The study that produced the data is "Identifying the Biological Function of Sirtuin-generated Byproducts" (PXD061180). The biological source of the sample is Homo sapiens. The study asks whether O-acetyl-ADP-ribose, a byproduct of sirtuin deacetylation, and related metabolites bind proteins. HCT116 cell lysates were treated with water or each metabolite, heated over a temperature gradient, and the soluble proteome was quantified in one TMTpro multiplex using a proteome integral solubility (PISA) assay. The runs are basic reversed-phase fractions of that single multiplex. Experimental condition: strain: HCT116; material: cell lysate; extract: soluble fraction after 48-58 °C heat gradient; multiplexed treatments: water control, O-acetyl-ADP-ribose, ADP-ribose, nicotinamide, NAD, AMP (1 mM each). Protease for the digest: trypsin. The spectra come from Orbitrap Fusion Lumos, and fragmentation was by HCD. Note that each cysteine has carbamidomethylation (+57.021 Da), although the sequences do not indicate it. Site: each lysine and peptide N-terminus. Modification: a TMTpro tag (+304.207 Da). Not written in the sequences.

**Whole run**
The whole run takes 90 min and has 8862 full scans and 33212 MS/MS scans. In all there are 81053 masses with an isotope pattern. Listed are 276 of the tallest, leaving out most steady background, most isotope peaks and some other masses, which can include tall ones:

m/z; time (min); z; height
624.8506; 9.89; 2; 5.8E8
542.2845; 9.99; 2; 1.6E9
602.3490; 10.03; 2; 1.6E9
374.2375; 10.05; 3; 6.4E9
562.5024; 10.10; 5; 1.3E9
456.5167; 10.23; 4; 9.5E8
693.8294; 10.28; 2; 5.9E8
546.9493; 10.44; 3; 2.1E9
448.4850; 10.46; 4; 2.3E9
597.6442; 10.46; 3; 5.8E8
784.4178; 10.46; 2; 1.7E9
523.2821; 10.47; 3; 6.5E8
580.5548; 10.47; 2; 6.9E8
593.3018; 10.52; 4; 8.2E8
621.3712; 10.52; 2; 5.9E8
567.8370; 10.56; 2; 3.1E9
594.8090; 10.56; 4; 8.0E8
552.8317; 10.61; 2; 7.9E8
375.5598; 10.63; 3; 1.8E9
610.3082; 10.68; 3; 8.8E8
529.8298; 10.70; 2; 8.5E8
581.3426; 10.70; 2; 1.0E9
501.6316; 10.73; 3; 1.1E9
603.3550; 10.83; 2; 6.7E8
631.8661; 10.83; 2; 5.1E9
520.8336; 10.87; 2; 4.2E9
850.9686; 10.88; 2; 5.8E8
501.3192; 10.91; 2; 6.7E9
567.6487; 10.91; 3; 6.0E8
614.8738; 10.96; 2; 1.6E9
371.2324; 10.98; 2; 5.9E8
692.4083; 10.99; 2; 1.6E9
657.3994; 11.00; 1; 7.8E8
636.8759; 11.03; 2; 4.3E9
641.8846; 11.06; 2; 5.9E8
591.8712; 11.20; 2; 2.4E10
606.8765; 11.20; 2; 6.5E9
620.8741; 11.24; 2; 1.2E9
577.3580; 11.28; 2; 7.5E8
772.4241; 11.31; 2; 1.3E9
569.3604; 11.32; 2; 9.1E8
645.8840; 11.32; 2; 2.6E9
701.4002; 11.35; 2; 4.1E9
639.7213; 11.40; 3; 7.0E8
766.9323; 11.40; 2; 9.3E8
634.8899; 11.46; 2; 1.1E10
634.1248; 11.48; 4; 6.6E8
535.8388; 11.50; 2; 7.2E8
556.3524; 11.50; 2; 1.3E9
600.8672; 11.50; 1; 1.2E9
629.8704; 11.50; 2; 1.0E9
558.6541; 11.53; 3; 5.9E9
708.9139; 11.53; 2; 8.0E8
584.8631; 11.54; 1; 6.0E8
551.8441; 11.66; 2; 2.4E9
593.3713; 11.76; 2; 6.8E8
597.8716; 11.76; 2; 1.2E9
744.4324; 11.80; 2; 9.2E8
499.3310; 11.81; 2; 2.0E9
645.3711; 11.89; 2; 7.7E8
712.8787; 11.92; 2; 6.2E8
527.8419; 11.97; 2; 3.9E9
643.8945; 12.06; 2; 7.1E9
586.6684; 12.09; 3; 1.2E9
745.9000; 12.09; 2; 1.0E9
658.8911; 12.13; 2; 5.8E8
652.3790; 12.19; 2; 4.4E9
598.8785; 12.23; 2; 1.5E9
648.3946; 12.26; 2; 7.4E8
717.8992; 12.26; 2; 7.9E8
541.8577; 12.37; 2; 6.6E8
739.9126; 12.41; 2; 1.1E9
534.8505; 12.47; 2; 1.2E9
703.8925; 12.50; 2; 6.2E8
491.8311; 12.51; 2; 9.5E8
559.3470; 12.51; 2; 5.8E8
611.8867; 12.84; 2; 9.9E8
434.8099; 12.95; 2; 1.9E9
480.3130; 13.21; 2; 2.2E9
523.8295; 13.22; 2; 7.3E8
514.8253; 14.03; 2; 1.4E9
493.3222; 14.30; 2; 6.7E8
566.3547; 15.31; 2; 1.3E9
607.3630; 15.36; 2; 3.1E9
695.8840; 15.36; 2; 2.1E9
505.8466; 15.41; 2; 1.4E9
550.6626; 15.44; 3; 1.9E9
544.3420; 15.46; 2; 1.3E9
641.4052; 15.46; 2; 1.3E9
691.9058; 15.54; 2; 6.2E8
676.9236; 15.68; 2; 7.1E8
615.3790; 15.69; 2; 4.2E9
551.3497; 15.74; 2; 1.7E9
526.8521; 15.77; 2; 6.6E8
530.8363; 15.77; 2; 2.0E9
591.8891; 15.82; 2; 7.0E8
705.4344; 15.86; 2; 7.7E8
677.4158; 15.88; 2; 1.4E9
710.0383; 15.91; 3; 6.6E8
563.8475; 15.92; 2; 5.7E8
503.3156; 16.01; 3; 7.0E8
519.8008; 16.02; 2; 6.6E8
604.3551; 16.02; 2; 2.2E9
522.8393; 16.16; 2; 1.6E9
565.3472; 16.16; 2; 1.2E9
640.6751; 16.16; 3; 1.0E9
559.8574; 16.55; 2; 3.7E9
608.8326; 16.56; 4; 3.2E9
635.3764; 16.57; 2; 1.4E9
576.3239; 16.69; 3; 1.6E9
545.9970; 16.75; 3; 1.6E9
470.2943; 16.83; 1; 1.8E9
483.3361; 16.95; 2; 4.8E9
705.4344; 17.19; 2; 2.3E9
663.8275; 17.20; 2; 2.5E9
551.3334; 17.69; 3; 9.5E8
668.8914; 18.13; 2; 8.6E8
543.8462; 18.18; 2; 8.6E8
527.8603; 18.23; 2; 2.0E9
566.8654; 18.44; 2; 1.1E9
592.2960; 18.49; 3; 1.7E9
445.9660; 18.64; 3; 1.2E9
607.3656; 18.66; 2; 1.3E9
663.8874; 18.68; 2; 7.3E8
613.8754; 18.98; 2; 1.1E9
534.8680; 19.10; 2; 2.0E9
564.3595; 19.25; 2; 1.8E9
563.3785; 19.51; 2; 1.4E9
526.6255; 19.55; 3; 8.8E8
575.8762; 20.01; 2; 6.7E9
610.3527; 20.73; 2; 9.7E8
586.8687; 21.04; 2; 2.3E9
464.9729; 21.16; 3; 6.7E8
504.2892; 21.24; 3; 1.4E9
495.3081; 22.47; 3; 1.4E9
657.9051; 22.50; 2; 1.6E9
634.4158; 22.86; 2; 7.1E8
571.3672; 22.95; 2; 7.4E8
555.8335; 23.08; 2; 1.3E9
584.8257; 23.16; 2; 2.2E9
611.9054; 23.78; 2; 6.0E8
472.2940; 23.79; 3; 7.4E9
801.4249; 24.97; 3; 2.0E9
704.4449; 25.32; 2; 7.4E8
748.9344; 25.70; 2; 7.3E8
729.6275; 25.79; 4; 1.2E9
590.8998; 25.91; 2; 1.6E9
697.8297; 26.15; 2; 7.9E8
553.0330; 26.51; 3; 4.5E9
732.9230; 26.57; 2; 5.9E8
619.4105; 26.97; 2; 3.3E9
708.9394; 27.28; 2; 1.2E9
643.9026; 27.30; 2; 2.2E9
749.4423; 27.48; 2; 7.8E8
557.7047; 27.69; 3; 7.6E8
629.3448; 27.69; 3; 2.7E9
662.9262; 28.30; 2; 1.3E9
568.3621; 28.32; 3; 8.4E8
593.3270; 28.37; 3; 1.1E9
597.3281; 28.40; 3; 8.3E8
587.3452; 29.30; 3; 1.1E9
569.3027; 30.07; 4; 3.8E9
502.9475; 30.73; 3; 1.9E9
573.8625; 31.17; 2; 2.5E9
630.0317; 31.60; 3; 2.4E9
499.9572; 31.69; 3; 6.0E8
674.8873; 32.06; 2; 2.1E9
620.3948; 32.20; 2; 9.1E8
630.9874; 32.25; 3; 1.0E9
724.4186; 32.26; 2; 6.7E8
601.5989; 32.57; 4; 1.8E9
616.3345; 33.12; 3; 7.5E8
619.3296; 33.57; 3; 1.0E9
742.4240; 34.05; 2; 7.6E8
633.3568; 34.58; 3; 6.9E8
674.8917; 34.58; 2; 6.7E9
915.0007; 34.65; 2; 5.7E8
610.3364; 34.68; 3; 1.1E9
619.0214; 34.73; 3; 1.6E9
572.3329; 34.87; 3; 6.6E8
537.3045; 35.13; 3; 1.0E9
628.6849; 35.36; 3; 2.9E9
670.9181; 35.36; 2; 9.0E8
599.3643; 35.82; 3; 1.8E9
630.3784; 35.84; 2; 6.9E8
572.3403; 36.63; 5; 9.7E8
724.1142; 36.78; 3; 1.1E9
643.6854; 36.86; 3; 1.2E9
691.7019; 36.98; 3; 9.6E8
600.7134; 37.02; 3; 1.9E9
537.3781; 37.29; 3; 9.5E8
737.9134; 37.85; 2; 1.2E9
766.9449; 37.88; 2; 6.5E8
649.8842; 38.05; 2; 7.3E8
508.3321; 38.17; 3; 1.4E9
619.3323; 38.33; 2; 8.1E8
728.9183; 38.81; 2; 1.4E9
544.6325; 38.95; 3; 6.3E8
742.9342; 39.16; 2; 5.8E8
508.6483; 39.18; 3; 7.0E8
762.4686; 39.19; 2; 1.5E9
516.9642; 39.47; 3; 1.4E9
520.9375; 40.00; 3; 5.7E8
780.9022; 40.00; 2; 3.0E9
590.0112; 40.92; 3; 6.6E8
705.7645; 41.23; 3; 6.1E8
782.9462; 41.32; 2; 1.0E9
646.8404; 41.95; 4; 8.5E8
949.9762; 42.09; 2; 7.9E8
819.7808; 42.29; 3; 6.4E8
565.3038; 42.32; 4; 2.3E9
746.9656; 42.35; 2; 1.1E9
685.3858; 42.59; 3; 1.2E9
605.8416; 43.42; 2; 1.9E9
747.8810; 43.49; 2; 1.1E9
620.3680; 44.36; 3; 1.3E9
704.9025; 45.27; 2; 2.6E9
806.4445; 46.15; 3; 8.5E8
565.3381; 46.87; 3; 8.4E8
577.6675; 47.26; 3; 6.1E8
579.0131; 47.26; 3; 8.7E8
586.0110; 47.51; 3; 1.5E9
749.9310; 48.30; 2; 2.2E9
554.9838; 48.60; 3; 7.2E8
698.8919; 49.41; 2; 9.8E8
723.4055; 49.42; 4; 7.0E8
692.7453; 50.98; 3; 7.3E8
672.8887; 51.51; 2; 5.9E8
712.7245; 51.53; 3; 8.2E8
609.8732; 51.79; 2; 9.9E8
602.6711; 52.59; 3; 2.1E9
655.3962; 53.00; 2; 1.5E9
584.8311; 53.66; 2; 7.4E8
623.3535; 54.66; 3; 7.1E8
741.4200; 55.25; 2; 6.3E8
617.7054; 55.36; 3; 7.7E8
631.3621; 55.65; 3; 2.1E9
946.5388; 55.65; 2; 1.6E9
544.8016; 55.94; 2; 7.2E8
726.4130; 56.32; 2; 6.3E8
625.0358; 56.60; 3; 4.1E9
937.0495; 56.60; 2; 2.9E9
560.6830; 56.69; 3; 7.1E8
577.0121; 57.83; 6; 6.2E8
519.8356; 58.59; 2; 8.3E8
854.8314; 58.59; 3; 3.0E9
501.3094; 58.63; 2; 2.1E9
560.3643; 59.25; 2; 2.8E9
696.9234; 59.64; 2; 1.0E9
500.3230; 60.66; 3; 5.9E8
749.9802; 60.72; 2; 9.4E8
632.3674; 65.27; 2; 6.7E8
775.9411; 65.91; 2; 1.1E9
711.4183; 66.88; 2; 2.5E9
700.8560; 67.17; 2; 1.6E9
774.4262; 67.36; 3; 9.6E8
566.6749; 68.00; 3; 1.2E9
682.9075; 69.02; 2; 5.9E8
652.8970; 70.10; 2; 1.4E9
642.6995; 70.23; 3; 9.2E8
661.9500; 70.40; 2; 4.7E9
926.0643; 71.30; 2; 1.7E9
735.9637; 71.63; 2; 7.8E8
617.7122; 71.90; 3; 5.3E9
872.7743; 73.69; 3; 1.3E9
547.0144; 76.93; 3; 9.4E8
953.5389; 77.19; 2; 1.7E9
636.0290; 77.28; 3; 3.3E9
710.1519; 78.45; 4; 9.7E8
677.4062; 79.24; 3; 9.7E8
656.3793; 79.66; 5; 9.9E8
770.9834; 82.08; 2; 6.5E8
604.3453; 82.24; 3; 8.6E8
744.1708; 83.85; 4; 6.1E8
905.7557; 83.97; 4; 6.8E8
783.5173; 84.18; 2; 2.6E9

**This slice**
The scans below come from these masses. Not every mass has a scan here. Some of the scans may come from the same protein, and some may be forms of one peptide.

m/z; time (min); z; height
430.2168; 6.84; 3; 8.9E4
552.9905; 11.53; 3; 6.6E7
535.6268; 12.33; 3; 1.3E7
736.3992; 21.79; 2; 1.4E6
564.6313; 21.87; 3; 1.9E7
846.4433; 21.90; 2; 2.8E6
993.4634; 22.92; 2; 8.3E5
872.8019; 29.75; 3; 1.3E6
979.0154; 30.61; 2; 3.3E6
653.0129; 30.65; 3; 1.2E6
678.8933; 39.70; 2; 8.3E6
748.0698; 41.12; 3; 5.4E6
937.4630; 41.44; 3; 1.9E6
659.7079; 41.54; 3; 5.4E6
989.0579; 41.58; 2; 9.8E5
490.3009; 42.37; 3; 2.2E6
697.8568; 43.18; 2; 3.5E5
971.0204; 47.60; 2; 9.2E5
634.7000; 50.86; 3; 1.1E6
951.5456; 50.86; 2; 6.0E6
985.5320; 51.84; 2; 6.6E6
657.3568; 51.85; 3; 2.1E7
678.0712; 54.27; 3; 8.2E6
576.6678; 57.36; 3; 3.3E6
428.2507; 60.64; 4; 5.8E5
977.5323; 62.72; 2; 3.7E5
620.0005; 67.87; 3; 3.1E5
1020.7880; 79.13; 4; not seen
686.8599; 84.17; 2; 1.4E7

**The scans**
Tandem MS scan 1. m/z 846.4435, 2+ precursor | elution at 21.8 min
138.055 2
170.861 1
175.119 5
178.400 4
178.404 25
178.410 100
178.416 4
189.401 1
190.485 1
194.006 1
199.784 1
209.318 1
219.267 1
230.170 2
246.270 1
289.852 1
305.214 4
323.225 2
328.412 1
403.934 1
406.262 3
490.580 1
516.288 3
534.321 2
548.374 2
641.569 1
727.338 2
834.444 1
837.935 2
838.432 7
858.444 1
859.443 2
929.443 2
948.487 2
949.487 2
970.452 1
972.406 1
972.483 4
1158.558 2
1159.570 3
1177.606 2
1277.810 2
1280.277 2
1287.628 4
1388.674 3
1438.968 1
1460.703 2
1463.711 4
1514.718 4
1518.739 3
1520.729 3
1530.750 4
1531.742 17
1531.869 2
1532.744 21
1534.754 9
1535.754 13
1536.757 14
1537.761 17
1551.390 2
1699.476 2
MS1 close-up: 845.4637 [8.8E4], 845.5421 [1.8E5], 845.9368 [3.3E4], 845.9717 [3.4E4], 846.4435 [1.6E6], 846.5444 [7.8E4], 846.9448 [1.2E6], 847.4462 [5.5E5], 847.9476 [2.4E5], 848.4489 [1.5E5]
Peak labels: y1 175.119, y4 516.288, y7 858.444, y8 972.483, y9 1158.558, b1 406.262, b2 534.321, b4 834.444, b5 948.487, b7-NH3 1159.570, precursor-NH3++ 837.935, intact tag 305.214, b5 13C 949.487
Putative peptide: TQWNNVENLNR
Confidence: 0.90

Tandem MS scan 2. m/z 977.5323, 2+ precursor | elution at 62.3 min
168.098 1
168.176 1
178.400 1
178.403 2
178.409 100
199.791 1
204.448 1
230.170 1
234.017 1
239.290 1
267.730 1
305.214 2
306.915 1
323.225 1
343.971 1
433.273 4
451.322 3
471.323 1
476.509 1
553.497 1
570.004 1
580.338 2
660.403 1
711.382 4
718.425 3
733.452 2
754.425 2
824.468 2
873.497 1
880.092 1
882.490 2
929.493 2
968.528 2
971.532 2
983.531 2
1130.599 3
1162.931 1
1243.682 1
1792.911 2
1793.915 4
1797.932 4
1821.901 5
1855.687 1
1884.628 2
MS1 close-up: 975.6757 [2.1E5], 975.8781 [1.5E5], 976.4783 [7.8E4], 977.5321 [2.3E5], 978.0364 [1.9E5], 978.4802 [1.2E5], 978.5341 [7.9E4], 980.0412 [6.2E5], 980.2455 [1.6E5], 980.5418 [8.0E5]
Peak labels: y1 451.322, y4 754.425, y5 882.490, y6 983.531, y7 1130.599, y8 1243.682, b1 433.273, b2 580.338, b3 711.382, b4 824.468, b5 971.532, precursor-H2O++ 968.528, intact tag 305.214
Putative peptide: QFMIFTQSSEK
Confidence: 0.99

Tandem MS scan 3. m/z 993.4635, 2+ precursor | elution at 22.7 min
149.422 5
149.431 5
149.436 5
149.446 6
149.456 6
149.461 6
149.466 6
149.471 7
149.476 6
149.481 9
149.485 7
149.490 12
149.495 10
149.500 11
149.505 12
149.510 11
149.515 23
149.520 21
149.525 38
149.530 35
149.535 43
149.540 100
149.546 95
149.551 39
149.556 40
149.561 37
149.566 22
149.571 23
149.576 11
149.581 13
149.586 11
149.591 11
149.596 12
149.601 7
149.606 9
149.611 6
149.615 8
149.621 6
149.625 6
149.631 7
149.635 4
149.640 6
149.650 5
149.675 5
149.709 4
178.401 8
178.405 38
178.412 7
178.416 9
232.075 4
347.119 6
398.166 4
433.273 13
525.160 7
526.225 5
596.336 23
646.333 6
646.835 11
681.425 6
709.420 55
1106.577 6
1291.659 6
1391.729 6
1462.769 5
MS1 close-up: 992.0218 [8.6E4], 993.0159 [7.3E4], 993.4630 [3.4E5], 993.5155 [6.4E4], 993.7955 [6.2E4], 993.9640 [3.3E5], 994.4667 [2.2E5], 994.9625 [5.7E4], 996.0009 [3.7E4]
Peak labels: y5 525.160, b1 433.273, b2 596.336, b3 709.420, b7 1106.577, b9 1291.659, y4-H2O 347.119, a3 681.425
Putative peptide: QYLPGNEQGVACSGSD
Confidence: 0.75

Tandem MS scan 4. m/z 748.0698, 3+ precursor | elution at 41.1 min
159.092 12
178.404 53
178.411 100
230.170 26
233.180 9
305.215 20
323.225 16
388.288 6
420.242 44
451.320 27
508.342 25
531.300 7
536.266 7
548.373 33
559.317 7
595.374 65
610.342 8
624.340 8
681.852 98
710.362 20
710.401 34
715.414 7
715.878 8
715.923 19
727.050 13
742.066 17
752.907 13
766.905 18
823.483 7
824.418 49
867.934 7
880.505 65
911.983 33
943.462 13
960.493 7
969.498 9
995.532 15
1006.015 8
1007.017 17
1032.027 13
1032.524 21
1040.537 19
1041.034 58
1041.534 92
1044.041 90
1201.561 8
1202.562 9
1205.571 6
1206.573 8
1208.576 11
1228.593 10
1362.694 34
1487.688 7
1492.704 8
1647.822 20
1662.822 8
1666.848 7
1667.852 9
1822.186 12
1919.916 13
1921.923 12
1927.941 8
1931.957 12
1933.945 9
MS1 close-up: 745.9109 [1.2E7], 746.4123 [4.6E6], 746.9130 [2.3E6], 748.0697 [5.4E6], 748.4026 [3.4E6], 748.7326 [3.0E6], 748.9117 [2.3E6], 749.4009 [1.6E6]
Peak labels: y1 451.320, y2 508.342, y3 595.374, y4 710.401, y5 823.483, y6 880.505, y7 995.532, y13 1666.848, y14++ 911.983, b1 420.242, b7++ 531.300, b8++ 624.340, b9 1362.694, b9++ 681.852, b10++ 710.362, b11++ 766.905, b12 1647.822, b12++ 824.418, b13++ 867.934, b2-NH3 559.317, precursor-H2O+++ 742.066, imm(W) 159.092, intact tag 305.215, y13 13C 1667.852
Putative peptide: N[Deamidated]RPTSISWDGLDSGK
Confidence: 0.99

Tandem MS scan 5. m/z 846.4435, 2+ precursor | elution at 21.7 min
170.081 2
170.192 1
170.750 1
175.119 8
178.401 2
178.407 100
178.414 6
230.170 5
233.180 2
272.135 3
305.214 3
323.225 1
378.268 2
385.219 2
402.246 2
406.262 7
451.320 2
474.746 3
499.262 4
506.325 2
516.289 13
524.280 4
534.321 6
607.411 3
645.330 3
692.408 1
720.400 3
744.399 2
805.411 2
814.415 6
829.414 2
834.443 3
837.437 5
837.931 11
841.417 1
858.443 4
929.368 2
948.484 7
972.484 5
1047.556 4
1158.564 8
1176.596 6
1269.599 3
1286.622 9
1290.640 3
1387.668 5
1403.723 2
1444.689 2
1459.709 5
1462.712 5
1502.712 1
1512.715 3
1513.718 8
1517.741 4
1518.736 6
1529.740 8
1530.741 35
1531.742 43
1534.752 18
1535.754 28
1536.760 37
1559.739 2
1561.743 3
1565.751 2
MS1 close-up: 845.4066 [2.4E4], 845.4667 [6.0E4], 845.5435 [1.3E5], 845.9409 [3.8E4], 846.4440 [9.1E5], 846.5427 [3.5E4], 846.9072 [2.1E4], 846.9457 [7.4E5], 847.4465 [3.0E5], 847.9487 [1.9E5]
The same precursor as scan 1 and at about the same time. The peaks in common include that scan's b2, b4, b5, y1, y4, y7, y8 and y9.
Peak labels: y1 175.119, y3 402.246, y4 516.289, y5 645.330, y6 744.399, y7 858.443, y8 972.484, y9 1158.564, y10 1286.622, b1 406.262, b2 534.321, b3 720.400, b4 834.443, b5 948.484, b6 1047.556, b7 1176.596, b8 1290.640, b9 1403.723, y2-NH3 272.135, y3-NH3 385.219, y4-NH3 499.262, y7-NH3 841.417, y10-NH3 1269.599, a1 378.268, a2 506.325, a3 692.408, precursor-H2O++ 837.437, precursor-NH3++ 837.931, intact tag 305.214
Putative peptide: TQWNNVENLNR
Confidence: 0.99

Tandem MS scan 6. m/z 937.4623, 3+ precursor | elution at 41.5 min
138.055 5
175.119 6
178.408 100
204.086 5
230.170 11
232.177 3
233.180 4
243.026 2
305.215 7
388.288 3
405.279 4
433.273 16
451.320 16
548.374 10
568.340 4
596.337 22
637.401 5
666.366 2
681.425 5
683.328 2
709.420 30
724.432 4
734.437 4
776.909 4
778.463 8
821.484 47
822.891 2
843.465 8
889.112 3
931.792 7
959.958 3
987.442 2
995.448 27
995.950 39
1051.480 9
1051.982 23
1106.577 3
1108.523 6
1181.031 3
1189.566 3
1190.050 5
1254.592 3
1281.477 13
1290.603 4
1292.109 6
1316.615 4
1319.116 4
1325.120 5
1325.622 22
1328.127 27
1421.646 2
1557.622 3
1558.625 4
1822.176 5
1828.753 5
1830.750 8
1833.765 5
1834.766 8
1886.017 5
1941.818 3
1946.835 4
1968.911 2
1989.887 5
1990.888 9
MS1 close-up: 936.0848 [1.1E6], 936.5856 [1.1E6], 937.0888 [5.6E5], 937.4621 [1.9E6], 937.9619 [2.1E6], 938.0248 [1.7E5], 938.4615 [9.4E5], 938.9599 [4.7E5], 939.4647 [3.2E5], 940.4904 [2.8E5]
Peak labels: y1 451.320, y2 637.401, y3 724.432, y4 821.484, y17++ 1051.480, b1 433.273, b2 596.337, b3 709.420, b7 1106.577, b16 1989.887, y19-NH3++ 1181.031, a1 405.279, a2 568.340, a3 681.425, precursor-NH3+++ 931.792, intact tag 305.215, y17++ 13C 1051.982, b16 13C 1990.888
Putative peptide: QYLPGNEQGVACSGSDPSWK, carrying a sodium ion in place of a proton (+21.982 Da) at an undetermined site
Confidence: 0.40

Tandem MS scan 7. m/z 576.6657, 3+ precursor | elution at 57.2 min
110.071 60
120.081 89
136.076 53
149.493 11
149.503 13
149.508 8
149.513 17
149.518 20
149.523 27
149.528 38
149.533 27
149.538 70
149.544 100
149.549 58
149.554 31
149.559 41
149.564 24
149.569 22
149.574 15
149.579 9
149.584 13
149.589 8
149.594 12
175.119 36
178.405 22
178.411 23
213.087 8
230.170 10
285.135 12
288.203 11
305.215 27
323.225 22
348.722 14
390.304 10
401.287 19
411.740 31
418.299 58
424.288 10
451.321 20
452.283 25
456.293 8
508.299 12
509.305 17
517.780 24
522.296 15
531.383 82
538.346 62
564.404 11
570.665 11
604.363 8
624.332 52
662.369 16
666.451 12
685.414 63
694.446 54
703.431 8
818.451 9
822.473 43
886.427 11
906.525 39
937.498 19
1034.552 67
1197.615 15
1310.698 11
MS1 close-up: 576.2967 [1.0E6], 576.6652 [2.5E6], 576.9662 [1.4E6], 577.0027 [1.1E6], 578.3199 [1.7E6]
Peak labels: y1 175.119, y2 288.203, y3 401.287, y4 538.346, y5 685.414, y6 822.473, y6++ 411.740, y7 937.498, y8 1034.552, y8++ 517.780, y9 1197.615, y10 1310.698, b1 418.299, b2 531.383, b3 694.446, b5 906.525, b6++ 522.296, a1 390.304, a3 666.451, precursor-H2O+++ 570.665, internal PD 213.087, internal HF 285.135, imm(H) 110.071, imm(F) 120.081, imm(Y) 136.076, intact tag 305.215
Putative peptide: LLYPDHFHLLR
Confidence: 0.90

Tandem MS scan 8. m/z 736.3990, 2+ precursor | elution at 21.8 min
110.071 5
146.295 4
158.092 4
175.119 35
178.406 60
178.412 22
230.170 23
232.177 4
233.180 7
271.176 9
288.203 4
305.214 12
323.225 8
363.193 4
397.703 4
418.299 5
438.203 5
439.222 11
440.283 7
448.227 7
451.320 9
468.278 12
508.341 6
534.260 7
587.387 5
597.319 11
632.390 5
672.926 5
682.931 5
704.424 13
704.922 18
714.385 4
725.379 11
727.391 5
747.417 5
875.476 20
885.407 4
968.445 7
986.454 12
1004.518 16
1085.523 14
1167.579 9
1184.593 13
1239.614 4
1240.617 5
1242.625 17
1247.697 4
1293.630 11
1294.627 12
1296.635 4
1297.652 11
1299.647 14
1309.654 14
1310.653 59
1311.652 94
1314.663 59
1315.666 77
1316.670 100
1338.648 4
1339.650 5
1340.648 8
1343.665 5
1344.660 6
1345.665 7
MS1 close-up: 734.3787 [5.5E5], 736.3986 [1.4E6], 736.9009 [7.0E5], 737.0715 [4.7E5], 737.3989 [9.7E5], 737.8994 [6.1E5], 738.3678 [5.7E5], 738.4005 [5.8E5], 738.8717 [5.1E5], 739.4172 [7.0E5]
Peak labels: y1 175.119, y2 288.203, y5 587.387, y6 747.417, y7 875.476, y8 1004.518, b1 468.278, b2 597.319, b3 725.379, b4 885.407, b5 986.454, b6 1085.523, b7 1184.593, y1-NH3 158.092, y2-NH3 271.176, b5-H2O 968.445, a1 440.283, precursor-H2O++ 727.391, intact tag 305.214
Putative peptide: YEQCTVVLR
Confidence: 0.99

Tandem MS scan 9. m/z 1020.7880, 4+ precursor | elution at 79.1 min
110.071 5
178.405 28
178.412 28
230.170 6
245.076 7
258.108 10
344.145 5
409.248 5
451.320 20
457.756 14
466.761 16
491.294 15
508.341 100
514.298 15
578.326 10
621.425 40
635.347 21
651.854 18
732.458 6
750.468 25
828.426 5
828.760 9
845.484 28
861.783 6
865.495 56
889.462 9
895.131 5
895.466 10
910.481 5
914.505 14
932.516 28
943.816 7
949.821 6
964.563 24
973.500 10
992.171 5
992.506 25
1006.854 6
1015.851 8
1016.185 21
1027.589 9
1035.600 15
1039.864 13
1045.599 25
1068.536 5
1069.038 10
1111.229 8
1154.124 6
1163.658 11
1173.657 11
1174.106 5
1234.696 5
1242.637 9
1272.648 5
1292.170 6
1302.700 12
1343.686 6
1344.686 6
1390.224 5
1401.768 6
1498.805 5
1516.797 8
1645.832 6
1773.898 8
Peak labels: y1 451.320, y2 508.341, y3 621.425, y4 750.468, y5 865.495, y6 964.563, y7 1035.600, y9 1163.658, y10 1234.696, y12 1498.805, y19++ 1154.124, b1 491.294, b2 578.326, b3 635.347, b5 845.484, b6 932.516, b7 1045.599, b8 1173.657, b9 1302.700, b10 1401.768, b11 1516.797, b12 1645.832, b13 1773.898, b16++ 1068.536, b19+++ 828.426, b21+++ 895.131, b24+++ 992.171, b25+++ 1015.851, y4-H2O 732.458, b6-H2O 914.505, b7-H2O 1027.589, internal DE 245.076, internal QE 258.108, internal EVD 344.145, imm(H) 110.071, b19+++ 13C 828.760, b21+++ 13C 895.466, b25+++ 13C 1016.185, b16++ 13C 1069.038
Putative peptide: WSGPLSLQEVDEQPQHPLHVTYAGAAVDELGK
Confidence: 0.99

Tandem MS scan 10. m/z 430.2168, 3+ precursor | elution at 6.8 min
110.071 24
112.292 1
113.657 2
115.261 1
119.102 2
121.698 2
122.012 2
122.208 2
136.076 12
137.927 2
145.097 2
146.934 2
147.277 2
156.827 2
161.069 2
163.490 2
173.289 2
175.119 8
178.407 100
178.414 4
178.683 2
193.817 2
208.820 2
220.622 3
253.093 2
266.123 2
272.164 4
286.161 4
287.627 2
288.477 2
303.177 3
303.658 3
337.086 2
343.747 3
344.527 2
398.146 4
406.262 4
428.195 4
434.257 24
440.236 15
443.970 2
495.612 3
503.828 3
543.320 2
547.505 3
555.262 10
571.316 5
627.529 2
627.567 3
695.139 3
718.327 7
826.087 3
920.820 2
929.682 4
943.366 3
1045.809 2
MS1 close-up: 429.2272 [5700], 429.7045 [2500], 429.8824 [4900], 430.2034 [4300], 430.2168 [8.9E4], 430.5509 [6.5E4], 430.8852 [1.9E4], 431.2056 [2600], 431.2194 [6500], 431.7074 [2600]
Peak labels: y1 175.119, y2 303.177, y3 440.236, y3++ 220.622, y4 555.262, y5 718.327, y6++ 428.195, b1 434.257, b2 571.316, b2++ 286.161, a1 406.262, a2 543.320, imm(H) 110.071, imm(Y) 136.076
Putative peptide: EHYDHQR
Confidence: 0.99

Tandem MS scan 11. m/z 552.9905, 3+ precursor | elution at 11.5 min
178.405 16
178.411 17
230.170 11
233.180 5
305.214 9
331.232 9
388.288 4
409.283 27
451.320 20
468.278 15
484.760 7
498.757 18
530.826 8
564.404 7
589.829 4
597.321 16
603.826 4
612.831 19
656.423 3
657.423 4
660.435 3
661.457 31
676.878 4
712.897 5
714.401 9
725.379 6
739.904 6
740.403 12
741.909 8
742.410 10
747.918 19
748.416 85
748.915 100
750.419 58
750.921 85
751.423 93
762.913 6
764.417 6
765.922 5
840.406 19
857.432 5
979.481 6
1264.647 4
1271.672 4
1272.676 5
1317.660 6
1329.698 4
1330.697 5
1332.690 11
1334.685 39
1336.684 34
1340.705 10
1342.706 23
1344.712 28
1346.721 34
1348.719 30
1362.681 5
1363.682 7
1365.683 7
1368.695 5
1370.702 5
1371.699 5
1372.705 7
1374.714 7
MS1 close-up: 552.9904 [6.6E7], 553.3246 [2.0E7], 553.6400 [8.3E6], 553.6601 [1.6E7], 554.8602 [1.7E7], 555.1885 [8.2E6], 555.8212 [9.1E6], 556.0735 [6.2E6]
Peak labels: y1 451.320, y2 564.404, y3 661.457, y3++ 331.232, y4++ 409.283, y6++ 530.826, b1 468.278, b2 597.321, b3 725.379, b4 840.406, b5++ 498.757, b7++ 603.826, b5-NH3 979.481, intact tag 305.214
Putative peptide: YEQDRPLK
Confidence: 0.99

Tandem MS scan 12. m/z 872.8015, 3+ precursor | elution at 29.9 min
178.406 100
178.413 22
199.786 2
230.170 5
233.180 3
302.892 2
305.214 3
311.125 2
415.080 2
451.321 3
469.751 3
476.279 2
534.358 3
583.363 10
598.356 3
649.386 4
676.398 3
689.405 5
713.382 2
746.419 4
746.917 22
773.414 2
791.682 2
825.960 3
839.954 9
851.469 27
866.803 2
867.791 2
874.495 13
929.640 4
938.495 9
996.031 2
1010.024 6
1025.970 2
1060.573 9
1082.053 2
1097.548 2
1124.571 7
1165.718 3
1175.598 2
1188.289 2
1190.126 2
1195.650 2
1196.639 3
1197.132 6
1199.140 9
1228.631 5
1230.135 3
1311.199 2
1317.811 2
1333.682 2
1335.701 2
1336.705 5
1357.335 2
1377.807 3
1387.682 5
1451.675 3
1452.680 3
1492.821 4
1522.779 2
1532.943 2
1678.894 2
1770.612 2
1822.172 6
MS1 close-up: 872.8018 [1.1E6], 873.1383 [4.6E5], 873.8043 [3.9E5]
Peak labels: y1 451.321, y2 598.356, y3 713.382, y5 938.495, y5++ 469.751, y6 1124.571, y9 1451.675, b2 476.279, b4 676.398, b6 1165.718, b6++ 583.363, b8 1377.807, b8++ 689.405, b9 1492.821, b9++ 746.917, b10 1678.894, b10++ 839.954, b13++ 1010.024, y2-CH4SO 534.358, y3-CH4SO 649.386, y5-CH4SO 874.495, y6-CH4SO 1060.573, y7-CH4SO 1175.598, y9-CH4SO 1387.682, precursor-CH4SO+++ 851.469, precursor-H2O+++ 866.803, intact tag 305.214, y9 13C 1452.680
Putative peptide: GNLSGKPDDWPQDM[Oxidation]K
Confidence: 0.99

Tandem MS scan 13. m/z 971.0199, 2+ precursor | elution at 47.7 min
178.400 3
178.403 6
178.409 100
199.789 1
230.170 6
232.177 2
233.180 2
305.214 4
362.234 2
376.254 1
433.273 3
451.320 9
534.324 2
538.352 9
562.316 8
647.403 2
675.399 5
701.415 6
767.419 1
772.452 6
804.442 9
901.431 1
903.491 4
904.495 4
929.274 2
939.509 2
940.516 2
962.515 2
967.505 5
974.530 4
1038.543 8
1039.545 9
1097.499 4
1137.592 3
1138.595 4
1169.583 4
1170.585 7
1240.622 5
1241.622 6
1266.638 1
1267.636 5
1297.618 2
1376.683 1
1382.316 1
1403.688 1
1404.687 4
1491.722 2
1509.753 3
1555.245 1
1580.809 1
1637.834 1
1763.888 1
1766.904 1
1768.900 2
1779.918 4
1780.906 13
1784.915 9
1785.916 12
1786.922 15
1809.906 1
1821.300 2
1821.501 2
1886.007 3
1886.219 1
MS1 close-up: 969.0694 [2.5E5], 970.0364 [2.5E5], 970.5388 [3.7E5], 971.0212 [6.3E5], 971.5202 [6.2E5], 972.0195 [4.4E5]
Peak labels: y1 451.320, y2 538.352, y3 701.415, y4 772.452, y5 903.491, y6 974.530, y7 1137.592, y8 1266.638, b1 362.234, b2 433.273, b3 562.316, b4 675.399, b5 804.442, b6 967.505, b7 1038.543, b8 1169.583, b9 1240.622, b10 1403.688, a3 534.324, a4 647.403, a6 939.509, intact tag 305.214, y5 13C 904.495, b7 13C 1039.545, y7 13C 1138.595, b9 13C 1241.622
Putative peptide: GAEIEYAMAYSK
Confidence: 0.99

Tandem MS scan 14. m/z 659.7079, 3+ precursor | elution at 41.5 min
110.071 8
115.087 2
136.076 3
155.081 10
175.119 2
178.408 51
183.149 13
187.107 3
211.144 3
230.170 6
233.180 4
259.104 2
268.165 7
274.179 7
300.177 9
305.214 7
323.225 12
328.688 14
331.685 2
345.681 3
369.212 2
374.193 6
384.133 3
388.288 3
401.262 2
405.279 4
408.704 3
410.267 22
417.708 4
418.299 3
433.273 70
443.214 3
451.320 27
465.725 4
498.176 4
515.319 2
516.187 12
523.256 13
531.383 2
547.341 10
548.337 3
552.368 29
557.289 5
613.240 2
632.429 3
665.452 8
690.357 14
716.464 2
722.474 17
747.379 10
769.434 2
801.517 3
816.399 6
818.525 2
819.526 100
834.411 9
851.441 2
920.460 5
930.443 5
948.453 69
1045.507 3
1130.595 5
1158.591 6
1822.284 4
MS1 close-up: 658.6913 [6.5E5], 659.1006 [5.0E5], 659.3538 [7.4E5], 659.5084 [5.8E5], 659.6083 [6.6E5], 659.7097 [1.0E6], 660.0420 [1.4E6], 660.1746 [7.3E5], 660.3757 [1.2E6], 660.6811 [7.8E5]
Peak labels: y1 451.320, y2 552.368, y3 665.452, y4 722.474, y5 819.526, y5++ 410.267, b1 433.273, b3 690.357, b4 747.379, b5 834.411, b6 948.453, b7 1045.507, b8 1158.591, y5-H2O 801.517, y5-H2O++ 401.262, b5-H2O 816.399, b6-H2O 930.443, a1 405.279, a6 920.460, a8 1130.595, internal PG 155.081, internal PL-CO 183.149, internal PL 211.144, internal GSN 259.104, internal LPG 268.165, internal PGLT 369.212, internal PCGSN 516.187, internal PCGSNP 613.240, intact tag 305.214
Putative peptide: QPCGSNPLPGLTK
Confidence: 0.99

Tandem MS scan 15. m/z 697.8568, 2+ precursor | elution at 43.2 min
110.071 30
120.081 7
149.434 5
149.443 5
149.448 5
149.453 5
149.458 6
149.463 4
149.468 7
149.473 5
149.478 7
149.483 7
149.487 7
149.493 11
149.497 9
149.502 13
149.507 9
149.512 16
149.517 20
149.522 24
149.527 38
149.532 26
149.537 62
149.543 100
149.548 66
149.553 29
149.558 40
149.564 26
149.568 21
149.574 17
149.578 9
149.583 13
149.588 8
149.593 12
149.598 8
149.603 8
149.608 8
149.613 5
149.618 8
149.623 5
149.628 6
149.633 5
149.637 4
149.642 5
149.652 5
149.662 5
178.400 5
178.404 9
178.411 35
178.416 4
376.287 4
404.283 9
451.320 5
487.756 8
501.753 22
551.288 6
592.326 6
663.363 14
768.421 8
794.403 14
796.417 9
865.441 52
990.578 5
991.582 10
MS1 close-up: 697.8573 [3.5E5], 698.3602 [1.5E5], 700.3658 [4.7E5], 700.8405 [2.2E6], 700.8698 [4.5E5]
Peak labels: b3 592.326, b4 663.363, b5 794.403, b6 865.441, b7++ 501.753, b8++ 551.288, imm(H) 110.071, imm(F) 120.081
Putative peptide: ATDAMAHVAGF
Confidence: 0.60

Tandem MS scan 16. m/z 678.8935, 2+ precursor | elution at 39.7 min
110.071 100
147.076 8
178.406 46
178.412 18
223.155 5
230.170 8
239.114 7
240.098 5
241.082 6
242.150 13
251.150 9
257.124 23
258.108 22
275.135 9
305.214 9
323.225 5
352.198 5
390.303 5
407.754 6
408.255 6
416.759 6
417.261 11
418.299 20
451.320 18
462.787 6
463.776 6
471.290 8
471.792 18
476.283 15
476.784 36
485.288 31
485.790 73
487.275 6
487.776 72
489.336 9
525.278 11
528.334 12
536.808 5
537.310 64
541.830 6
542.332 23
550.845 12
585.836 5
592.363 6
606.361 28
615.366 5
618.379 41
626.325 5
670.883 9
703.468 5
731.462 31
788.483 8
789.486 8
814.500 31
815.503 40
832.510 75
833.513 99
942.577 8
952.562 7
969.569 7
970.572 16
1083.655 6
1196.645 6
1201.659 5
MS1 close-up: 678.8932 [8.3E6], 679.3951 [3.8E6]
Peak labels: y1 147.076, y2 275.135, y4 525.278, y5 626.325, b1 418.299, b2 489.336, b3 618.379, b4 731.462, b5 832.510, b6 969.569, b6++ 485.288, b7++ 541.830, y2-H2O 257.124, y2-NH3 258.108, b5-H2O 814.500, b6-H2O++ 476.283, a1 390.303, a4 703.468, internal ITH 352.198, imm(H) 110.071, intact tag 305.214
Putative peptide: IAEITHLQQ
Confidence: 0.99

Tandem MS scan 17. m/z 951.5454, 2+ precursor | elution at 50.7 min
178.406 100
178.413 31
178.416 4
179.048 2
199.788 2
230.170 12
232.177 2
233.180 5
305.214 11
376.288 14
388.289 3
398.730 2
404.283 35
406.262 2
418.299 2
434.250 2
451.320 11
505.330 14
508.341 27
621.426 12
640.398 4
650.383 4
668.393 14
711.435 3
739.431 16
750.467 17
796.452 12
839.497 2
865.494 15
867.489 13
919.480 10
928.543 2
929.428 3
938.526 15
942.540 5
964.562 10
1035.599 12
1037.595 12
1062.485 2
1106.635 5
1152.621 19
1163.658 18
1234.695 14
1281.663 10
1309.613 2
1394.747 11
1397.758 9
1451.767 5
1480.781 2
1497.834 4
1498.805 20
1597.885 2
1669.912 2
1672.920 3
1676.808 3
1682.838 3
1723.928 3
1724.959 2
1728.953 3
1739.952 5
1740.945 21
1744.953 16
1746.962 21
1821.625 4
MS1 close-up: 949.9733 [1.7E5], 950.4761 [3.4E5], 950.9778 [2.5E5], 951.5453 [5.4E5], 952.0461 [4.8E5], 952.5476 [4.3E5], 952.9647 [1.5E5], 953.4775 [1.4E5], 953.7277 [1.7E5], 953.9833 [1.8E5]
Compared with scan 9, the neutral mass is about 2178.05 Da lighter. Recurring here: that scan's y3, y4, y5, y6, y7, y9, y10 and y12.
Peak labels: y1 451.320, y2 508.341, y3 621.426, y4 750.467, y5 865.494, y6 964.562, y7 1035.599, y8 1106.635, y9 1163.658, y10 1234.695, y11 1397.758, y12 1498.805, b1 404.283, b2 505.330, b3 668.393, b4 739.431, b5 796.452, b6 867.489, b7 938.526, b8 1037.595, b9 1152.621, b10 1281.663, b11 1394.747, b12 1451.767, b3-H2O 650.383, a1 376.288, a3 640.398, a4 711.435, a6 839.497, precursor-H2O++ 942.540, intact tag 305.214
Putative peptide: VTYAGAAVDELGK
Confidence: 0.99

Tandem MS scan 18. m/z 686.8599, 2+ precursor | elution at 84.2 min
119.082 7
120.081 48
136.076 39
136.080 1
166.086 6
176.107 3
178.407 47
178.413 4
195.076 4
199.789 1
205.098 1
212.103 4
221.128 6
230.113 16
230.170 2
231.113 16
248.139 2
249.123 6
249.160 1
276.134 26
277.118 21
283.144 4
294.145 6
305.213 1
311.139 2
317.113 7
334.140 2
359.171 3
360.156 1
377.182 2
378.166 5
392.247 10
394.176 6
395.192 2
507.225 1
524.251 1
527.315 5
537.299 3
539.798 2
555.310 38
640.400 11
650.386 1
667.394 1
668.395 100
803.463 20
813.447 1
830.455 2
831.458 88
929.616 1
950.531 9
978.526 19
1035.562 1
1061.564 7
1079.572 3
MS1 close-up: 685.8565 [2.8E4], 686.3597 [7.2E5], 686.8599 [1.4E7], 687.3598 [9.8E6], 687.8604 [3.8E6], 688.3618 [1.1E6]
Peak labels: y1 166.086, y2 294.145, y3 395.192, b1 392.247, b2 555.310, b3 668.395, b4 831.458, b5 978.526, b6 1079.572, y2-H2O 276.134, y2-NH3 277.118, y3-H2O 377.182, y3-NH3 378.166, y4-H2O 524.251, b2-H2O 537.299, b3-H2O 650.386, b4-H2O 813.447, b6-H2O 1061.564, a2 527.315, a3 640.400, a4 803.463, a5 950.531, internal TQ-H2O 212.103, internal FT-CO 221.128, internal TQ 230.113, internal FT-H2O 231.113, internal FT 249.123, internal YF-CO 283.144, internal YF 311.139, imm(F) 120.081, imm(Y) 136.076, intact tag 305.213
Putative peptide: SYLYFTQF
Confidence: 0.99

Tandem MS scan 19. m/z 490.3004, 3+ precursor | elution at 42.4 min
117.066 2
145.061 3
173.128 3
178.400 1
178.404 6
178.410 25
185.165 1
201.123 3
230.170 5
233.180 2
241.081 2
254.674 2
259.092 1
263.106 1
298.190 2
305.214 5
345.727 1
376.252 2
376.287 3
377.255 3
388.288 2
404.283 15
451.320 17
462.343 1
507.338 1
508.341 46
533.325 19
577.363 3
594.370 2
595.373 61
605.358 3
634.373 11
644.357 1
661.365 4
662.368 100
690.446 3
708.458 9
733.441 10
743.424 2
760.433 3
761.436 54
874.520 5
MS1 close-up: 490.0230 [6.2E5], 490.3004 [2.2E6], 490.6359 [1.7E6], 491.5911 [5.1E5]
Peak labels: y1 451.320, y2 508.341, y2++ 254.674, y3 595.373, y3++ 298.190, y4 708.458, b1 404.283, b2 533.325, b3 662.368, b4 761.436, b5 874.520, y3-H2O 577.363, y4-H2O 690.446, y4-H2O++ 345.727, b3-H2O 644.357, b4-H2O 743.424, a1 376.287, a3 634.373, a4 733.441, internal SG-CO 117.066, internal SG 145.061, internal LS-CO 173.128, internal LS 201.123, internal EE-H2O 241.081, internal EE 259.092, intact tag 305.214
Putative peptide: VEEVLSGK
Confidence: 0.99

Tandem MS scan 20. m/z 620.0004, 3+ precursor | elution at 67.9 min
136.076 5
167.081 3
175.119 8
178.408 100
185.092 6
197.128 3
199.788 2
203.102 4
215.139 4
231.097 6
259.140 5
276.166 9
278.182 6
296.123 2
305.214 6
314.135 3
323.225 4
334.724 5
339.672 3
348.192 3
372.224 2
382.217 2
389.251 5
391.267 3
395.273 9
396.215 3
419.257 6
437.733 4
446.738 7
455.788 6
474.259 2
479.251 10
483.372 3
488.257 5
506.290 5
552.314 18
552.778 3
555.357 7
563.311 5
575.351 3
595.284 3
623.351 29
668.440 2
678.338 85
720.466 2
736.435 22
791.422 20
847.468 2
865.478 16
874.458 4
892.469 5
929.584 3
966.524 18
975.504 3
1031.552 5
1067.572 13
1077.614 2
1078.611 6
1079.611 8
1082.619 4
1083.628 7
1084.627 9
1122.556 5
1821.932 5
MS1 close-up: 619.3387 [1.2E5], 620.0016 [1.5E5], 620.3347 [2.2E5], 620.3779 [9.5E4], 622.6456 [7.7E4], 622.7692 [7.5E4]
Peak labels: y1 175.119, y2 276.166, y3 389.251, y4 552.314, y5 623.351, y6 736.435, y7 865.478, y8 966.524, y9 1067.572, b1 419.257, b2 506.290, b3 563.311, b4 678.338, b5 791.422, b6 892.469, b8 1122.556, y2-NH3 259.140, y3-NH3 372.224, y7-H2O 847.468, b6-H2O 874.458, b7-H2O 975.504, internal TT-H2O 185.092, internal IT-H2O 197.128, internal TT 203.102, internal IT 215.139, internal TE 231.097, internal LAY 348.192, imm(Y) 136.076, intact tag 305.214
Putative peptide: NSGDITTELAYLTR
Confidence: 0.99

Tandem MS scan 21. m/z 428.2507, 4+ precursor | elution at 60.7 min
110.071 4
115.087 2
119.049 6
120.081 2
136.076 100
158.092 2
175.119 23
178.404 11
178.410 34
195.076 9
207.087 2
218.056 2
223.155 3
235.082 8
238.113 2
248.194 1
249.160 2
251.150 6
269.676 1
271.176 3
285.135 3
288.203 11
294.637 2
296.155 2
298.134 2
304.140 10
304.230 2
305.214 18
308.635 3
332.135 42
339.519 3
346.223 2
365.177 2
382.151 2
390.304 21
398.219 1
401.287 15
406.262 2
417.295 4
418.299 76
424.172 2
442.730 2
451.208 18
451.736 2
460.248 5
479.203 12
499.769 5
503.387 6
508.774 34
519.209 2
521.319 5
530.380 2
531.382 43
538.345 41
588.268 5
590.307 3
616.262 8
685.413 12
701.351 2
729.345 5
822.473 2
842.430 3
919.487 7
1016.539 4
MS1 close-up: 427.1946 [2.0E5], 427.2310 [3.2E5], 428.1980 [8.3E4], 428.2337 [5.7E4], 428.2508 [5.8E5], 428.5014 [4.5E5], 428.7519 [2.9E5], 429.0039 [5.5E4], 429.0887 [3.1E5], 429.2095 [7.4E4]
Against scan 7, the neutral mass is about 18.00 Da lighter. Recurring here: that scan's b1, b2, y1, y2, y3, y4, y5 and y6. Shifted by that mass, divided by the ion's charge: that scan's y7 to 919.487, y8 to 1016.539, y8++ to 508.774.
Peak labels: y1 175.119, y2 288.203, y3 401.287, y4 538.345, y4++ 269.676, y5 685.413, y6 822.473, y7 919.487, y7++ 460.248, y8 1016.539, y8++ 508.774, y8+++ 339.519, y9++ 590.307, b1 418.299, b2 531.382, y1-NH3 158.092, y2-NH3 271.176, y4-NH3 521.319, y7-NH3++ 451.736, y8-H2O++ 499.769, a1 390.304, a2 503.387, internal PD[Dehydrated] 195.076, internal D[Dehydrated]H-CO 207.087, internal HL-CO 223.155, internal D[Dehydrated]H 235.082, internal HL 251.150, internal HF 285.135, internal PD[Dehydrated]H 332.135, internal D[Dehydrated]HF 382.151, internal FHL 398.219, internal PD[Dehydrated]HF 479.203, internal D[Dehydrated]HFH 519.209, internal PD[Dehydrated]HFH 616.262, internal PD[Dehydrated]HFHL 729.345, imm(H) 110.071, imm(F) 120.081, imm(Y) 136.076, intact tag 305.214
Putative peptide: LLYPD[Dehydrated]HFHLLR
Confidence: 0.90

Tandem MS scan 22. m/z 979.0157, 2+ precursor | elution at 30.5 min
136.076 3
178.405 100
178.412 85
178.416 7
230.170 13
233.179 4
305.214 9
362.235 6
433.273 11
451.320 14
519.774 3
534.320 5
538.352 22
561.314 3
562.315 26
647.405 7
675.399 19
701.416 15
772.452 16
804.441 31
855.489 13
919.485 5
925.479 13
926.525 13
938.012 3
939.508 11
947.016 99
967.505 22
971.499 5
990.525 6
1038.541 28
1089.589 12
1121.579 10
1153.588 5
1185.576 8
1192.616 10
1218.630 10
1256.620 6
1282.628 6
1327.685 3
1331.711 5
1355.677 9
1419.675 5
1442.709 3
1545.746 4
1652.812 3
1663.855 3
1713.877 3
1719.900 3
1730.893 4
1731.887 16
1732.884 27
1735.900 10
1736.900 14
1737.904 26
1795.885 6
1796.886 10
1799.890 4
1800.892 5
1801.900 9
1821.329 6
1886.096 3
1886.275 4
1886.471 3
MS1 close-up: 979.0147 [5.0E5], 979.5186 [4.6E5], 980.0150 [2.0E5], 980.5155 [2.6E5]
Against scan 13, this peptide measures about 15.99 Da heavier. Shared peaks include that scan's b4, b5, b6, b7, y1, y2, y3 and y4. Shifted by that mass: scan 13's b8 to 1185.576, b9 to 1256.620, b10 to 1419.675, y5 to 919.485, y6 to 990.525.
Peak labels: y1 451.320, y2 538.352, y3 701.416, y4 772.452, y5 919.485, y6 990.525, y7 1153.588, y8 1282.628, b1 362.235, b2 433.273, b3 562.315, b4 675.399, b5 804.441, b6 967.505, b7 1038.541, b8 1185.576, b9 1256.620, b10 1419.675, y5-CH4SO 855.489, y6-CH4SO 926.525, y7-CH4SO 1089.589, y8-CH4SO 1218.630, y9-CH4SO 1331.711, b8-CH4SO 1121.579, b9-CH4SO 1192.616, b10-CH4SO 1355.677, b11-CH4SO 1442.709, a3 534.320, a4 647.405, a6 939.508, precursor-CH4SO++ 947.016, imm(Y) 136.076, intact tag 305.214
Putative peptide: GAEIEYAM[Oxidation]AYSK
Confidence: 0.99

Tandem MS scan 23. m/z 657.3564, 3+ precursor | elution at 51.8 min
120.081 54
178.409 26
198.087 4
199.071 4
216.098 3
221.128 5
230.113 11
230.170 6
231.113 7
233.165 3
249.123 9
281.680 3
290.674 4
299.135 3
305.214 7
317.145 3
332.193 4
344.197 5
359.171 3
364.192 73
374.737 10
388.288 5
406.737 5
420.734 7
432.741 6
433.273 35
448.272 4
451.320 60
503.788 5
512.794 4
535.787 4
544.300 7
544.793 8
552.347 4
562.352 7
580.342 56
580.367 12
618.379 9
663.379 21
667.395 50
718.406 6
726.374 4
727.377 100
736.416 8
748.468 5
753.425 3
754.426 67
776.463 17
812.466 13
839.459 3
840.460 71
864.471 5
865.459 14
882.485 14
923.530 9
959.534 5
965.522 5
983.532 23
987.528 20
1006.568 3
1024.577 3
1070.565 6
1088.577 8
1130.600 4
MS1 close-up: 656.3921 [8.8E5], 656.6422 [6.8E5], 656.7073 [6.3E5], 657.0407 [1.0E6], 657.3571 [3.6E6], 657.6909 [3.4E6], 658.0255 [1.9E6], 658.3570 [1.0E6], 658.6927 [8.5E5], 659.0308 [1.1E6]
Compared with scan 2, this peptide measures about 16.00 Da heavier. Shared peaks include scan 2's b1, b2, y1, y4, y5, y6 and y7. Moved by the same mass: that scan's b3 to 727.377, b4 to 840.460, b5 to 987.528.
Peak labels: y1 451.320, y2 580.367, y3 667.395, y4 754.426, y5 882.485, y6 983.532, y7 1130.600, b1 433.273, b2 580.342, b3 727.377, b4 840.460, b5 987.528, b6 1088.577, y2-H2O 562.352, y2-H2O++ 281.680, y4-H2O 736.416, y5-H2O 864.471, y5-NH3 865.459, y5-H2O++ 432.741, y6-H2O 965.522, b3-CH4SO 663.379, b4-CH4SO 776.463, b5-CH4SO 923.530, b6-CH4SO 1024.577, b6-H2O 1070.565, a2 552.347, a4 812.466, a5 959.534, internal QS-H2O 198.087, internal QS 216.098, internal FT-CO 221.128, internal TQ 230.113, internal FT-H2O 231.113, internal FT 249.123, internal TQS-H2O 299.135, internal TQS 317.145, imm(F) 120.081, intact tag 305.214
Putative peptide: QFM[Oxidation]IFTQSSEK
Confidence: 0.99

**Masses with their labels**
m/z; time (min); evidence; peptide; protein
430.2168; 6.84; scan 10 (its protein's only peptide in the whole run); EHYDHQR; DPH1 (rests on one peptide)
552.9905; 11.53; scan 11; YEQDRPLK; PEBP1
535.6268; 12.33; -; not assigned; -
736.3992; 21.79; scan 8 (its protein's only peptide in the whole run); YEQCTVVLR; SELENOO (rests on one peptide)
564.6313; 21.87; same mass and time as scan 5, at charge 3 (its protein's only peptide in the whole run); TQWNNVENLNR; NECTIN3 (rests on one peptide)
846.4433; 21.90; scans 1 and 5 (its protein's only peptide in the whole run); TQWNNVENLNR; NECTIN3 (rests on one peptide)
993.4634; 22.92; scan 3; QYLPGNEQGVACSGSD (uncertain); CIAO1, if the peptide is right
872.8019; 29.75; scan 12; GNLSGKPDDWPQDM[Oxidation]K; LENG8
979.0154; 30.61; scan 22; GAEIEYAM[Oxidation]AYSK; MYDGF
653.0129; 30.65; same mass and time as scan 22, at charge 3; GAEIEYAM[Oxidation]AYSK; MYDGF
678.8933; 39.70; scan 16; IAEITHLQQ; ITSN1
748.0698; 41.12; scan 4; N[Deamidated]RPTSISWDGLDSGK; PEBP1
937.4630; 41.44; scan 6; QYLPGNEQGVACSGSDPSWK plus a sodium ion in place of a proton (+21.982 Da), site not determined (only a guess); CIAO1, if the peptide is right
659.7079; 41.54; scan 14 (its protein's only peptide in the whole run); QPCGSNPLPGLTK; LTBP3 (rests on one peptide)
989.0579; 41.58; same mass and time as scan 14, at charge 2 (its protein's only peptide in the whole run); QPCGSNPLPGLTK; LTBP3 (rests on one peptide)
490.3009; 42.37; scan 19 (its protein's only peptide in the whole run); VEEVLSGK; FAR1 (rests on one peptide)
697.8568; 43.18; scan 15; ATDAMAHVAGF (uncertain); FAHD2B (or a close relative), if the peptide is right
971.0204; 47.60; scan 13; GAEIEYAMAYSK; MYDGF
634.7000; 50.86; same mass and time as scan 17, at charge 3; VTYAGAAVDELGK; PEBP1
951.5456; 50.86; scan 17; VTYAGAAVDELGK; PEBP1
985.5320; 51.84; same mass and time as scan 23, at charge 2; QFM[Oxidation]IFTQSSEK; DCUN1D1
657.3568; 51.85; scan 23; QFM[Oxidation]IFTQSSEK; DCUN1D1
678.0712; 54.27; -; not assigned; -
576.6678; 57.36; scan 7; LLYPDHFHLLR; PPP5C
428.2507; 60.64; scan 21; LLYPD[Dehydrated]HFHLLR; PPP5C
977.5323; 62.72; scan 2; QFMIFTQSSEK; DCUN1D1
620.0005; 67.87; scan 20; NSGDITTELAYLTR; LENG8
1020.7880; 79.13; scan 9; WSGPLSLQEVDEQPQHPLHVTYAGAAVDELGK; PEBP1
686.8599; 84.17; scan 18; SYLYFTQF; MYDGF

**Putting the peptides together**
- Scans 4, 9, 11 and 17: 4 peptides of Phosphatidylethanolamine-binding protein 1 (PEBP1, P30086). These scans cover residues 8-39, 48-62 and 125-132 of its 187 residues.
- Scans 12 and 20: 2 peptides of Leukocyte receptor cluster member 8 (LENG8, Q96PV6). These scans cover residues 280-294 and 675-688 of its 800 residues.
- Scans 13, 18 and 22: 2 peptides of Myeloid-derived growth factor (MYDGF, Q969H8). These scans cover residues 101-108 and 114-125 of its 173 residues.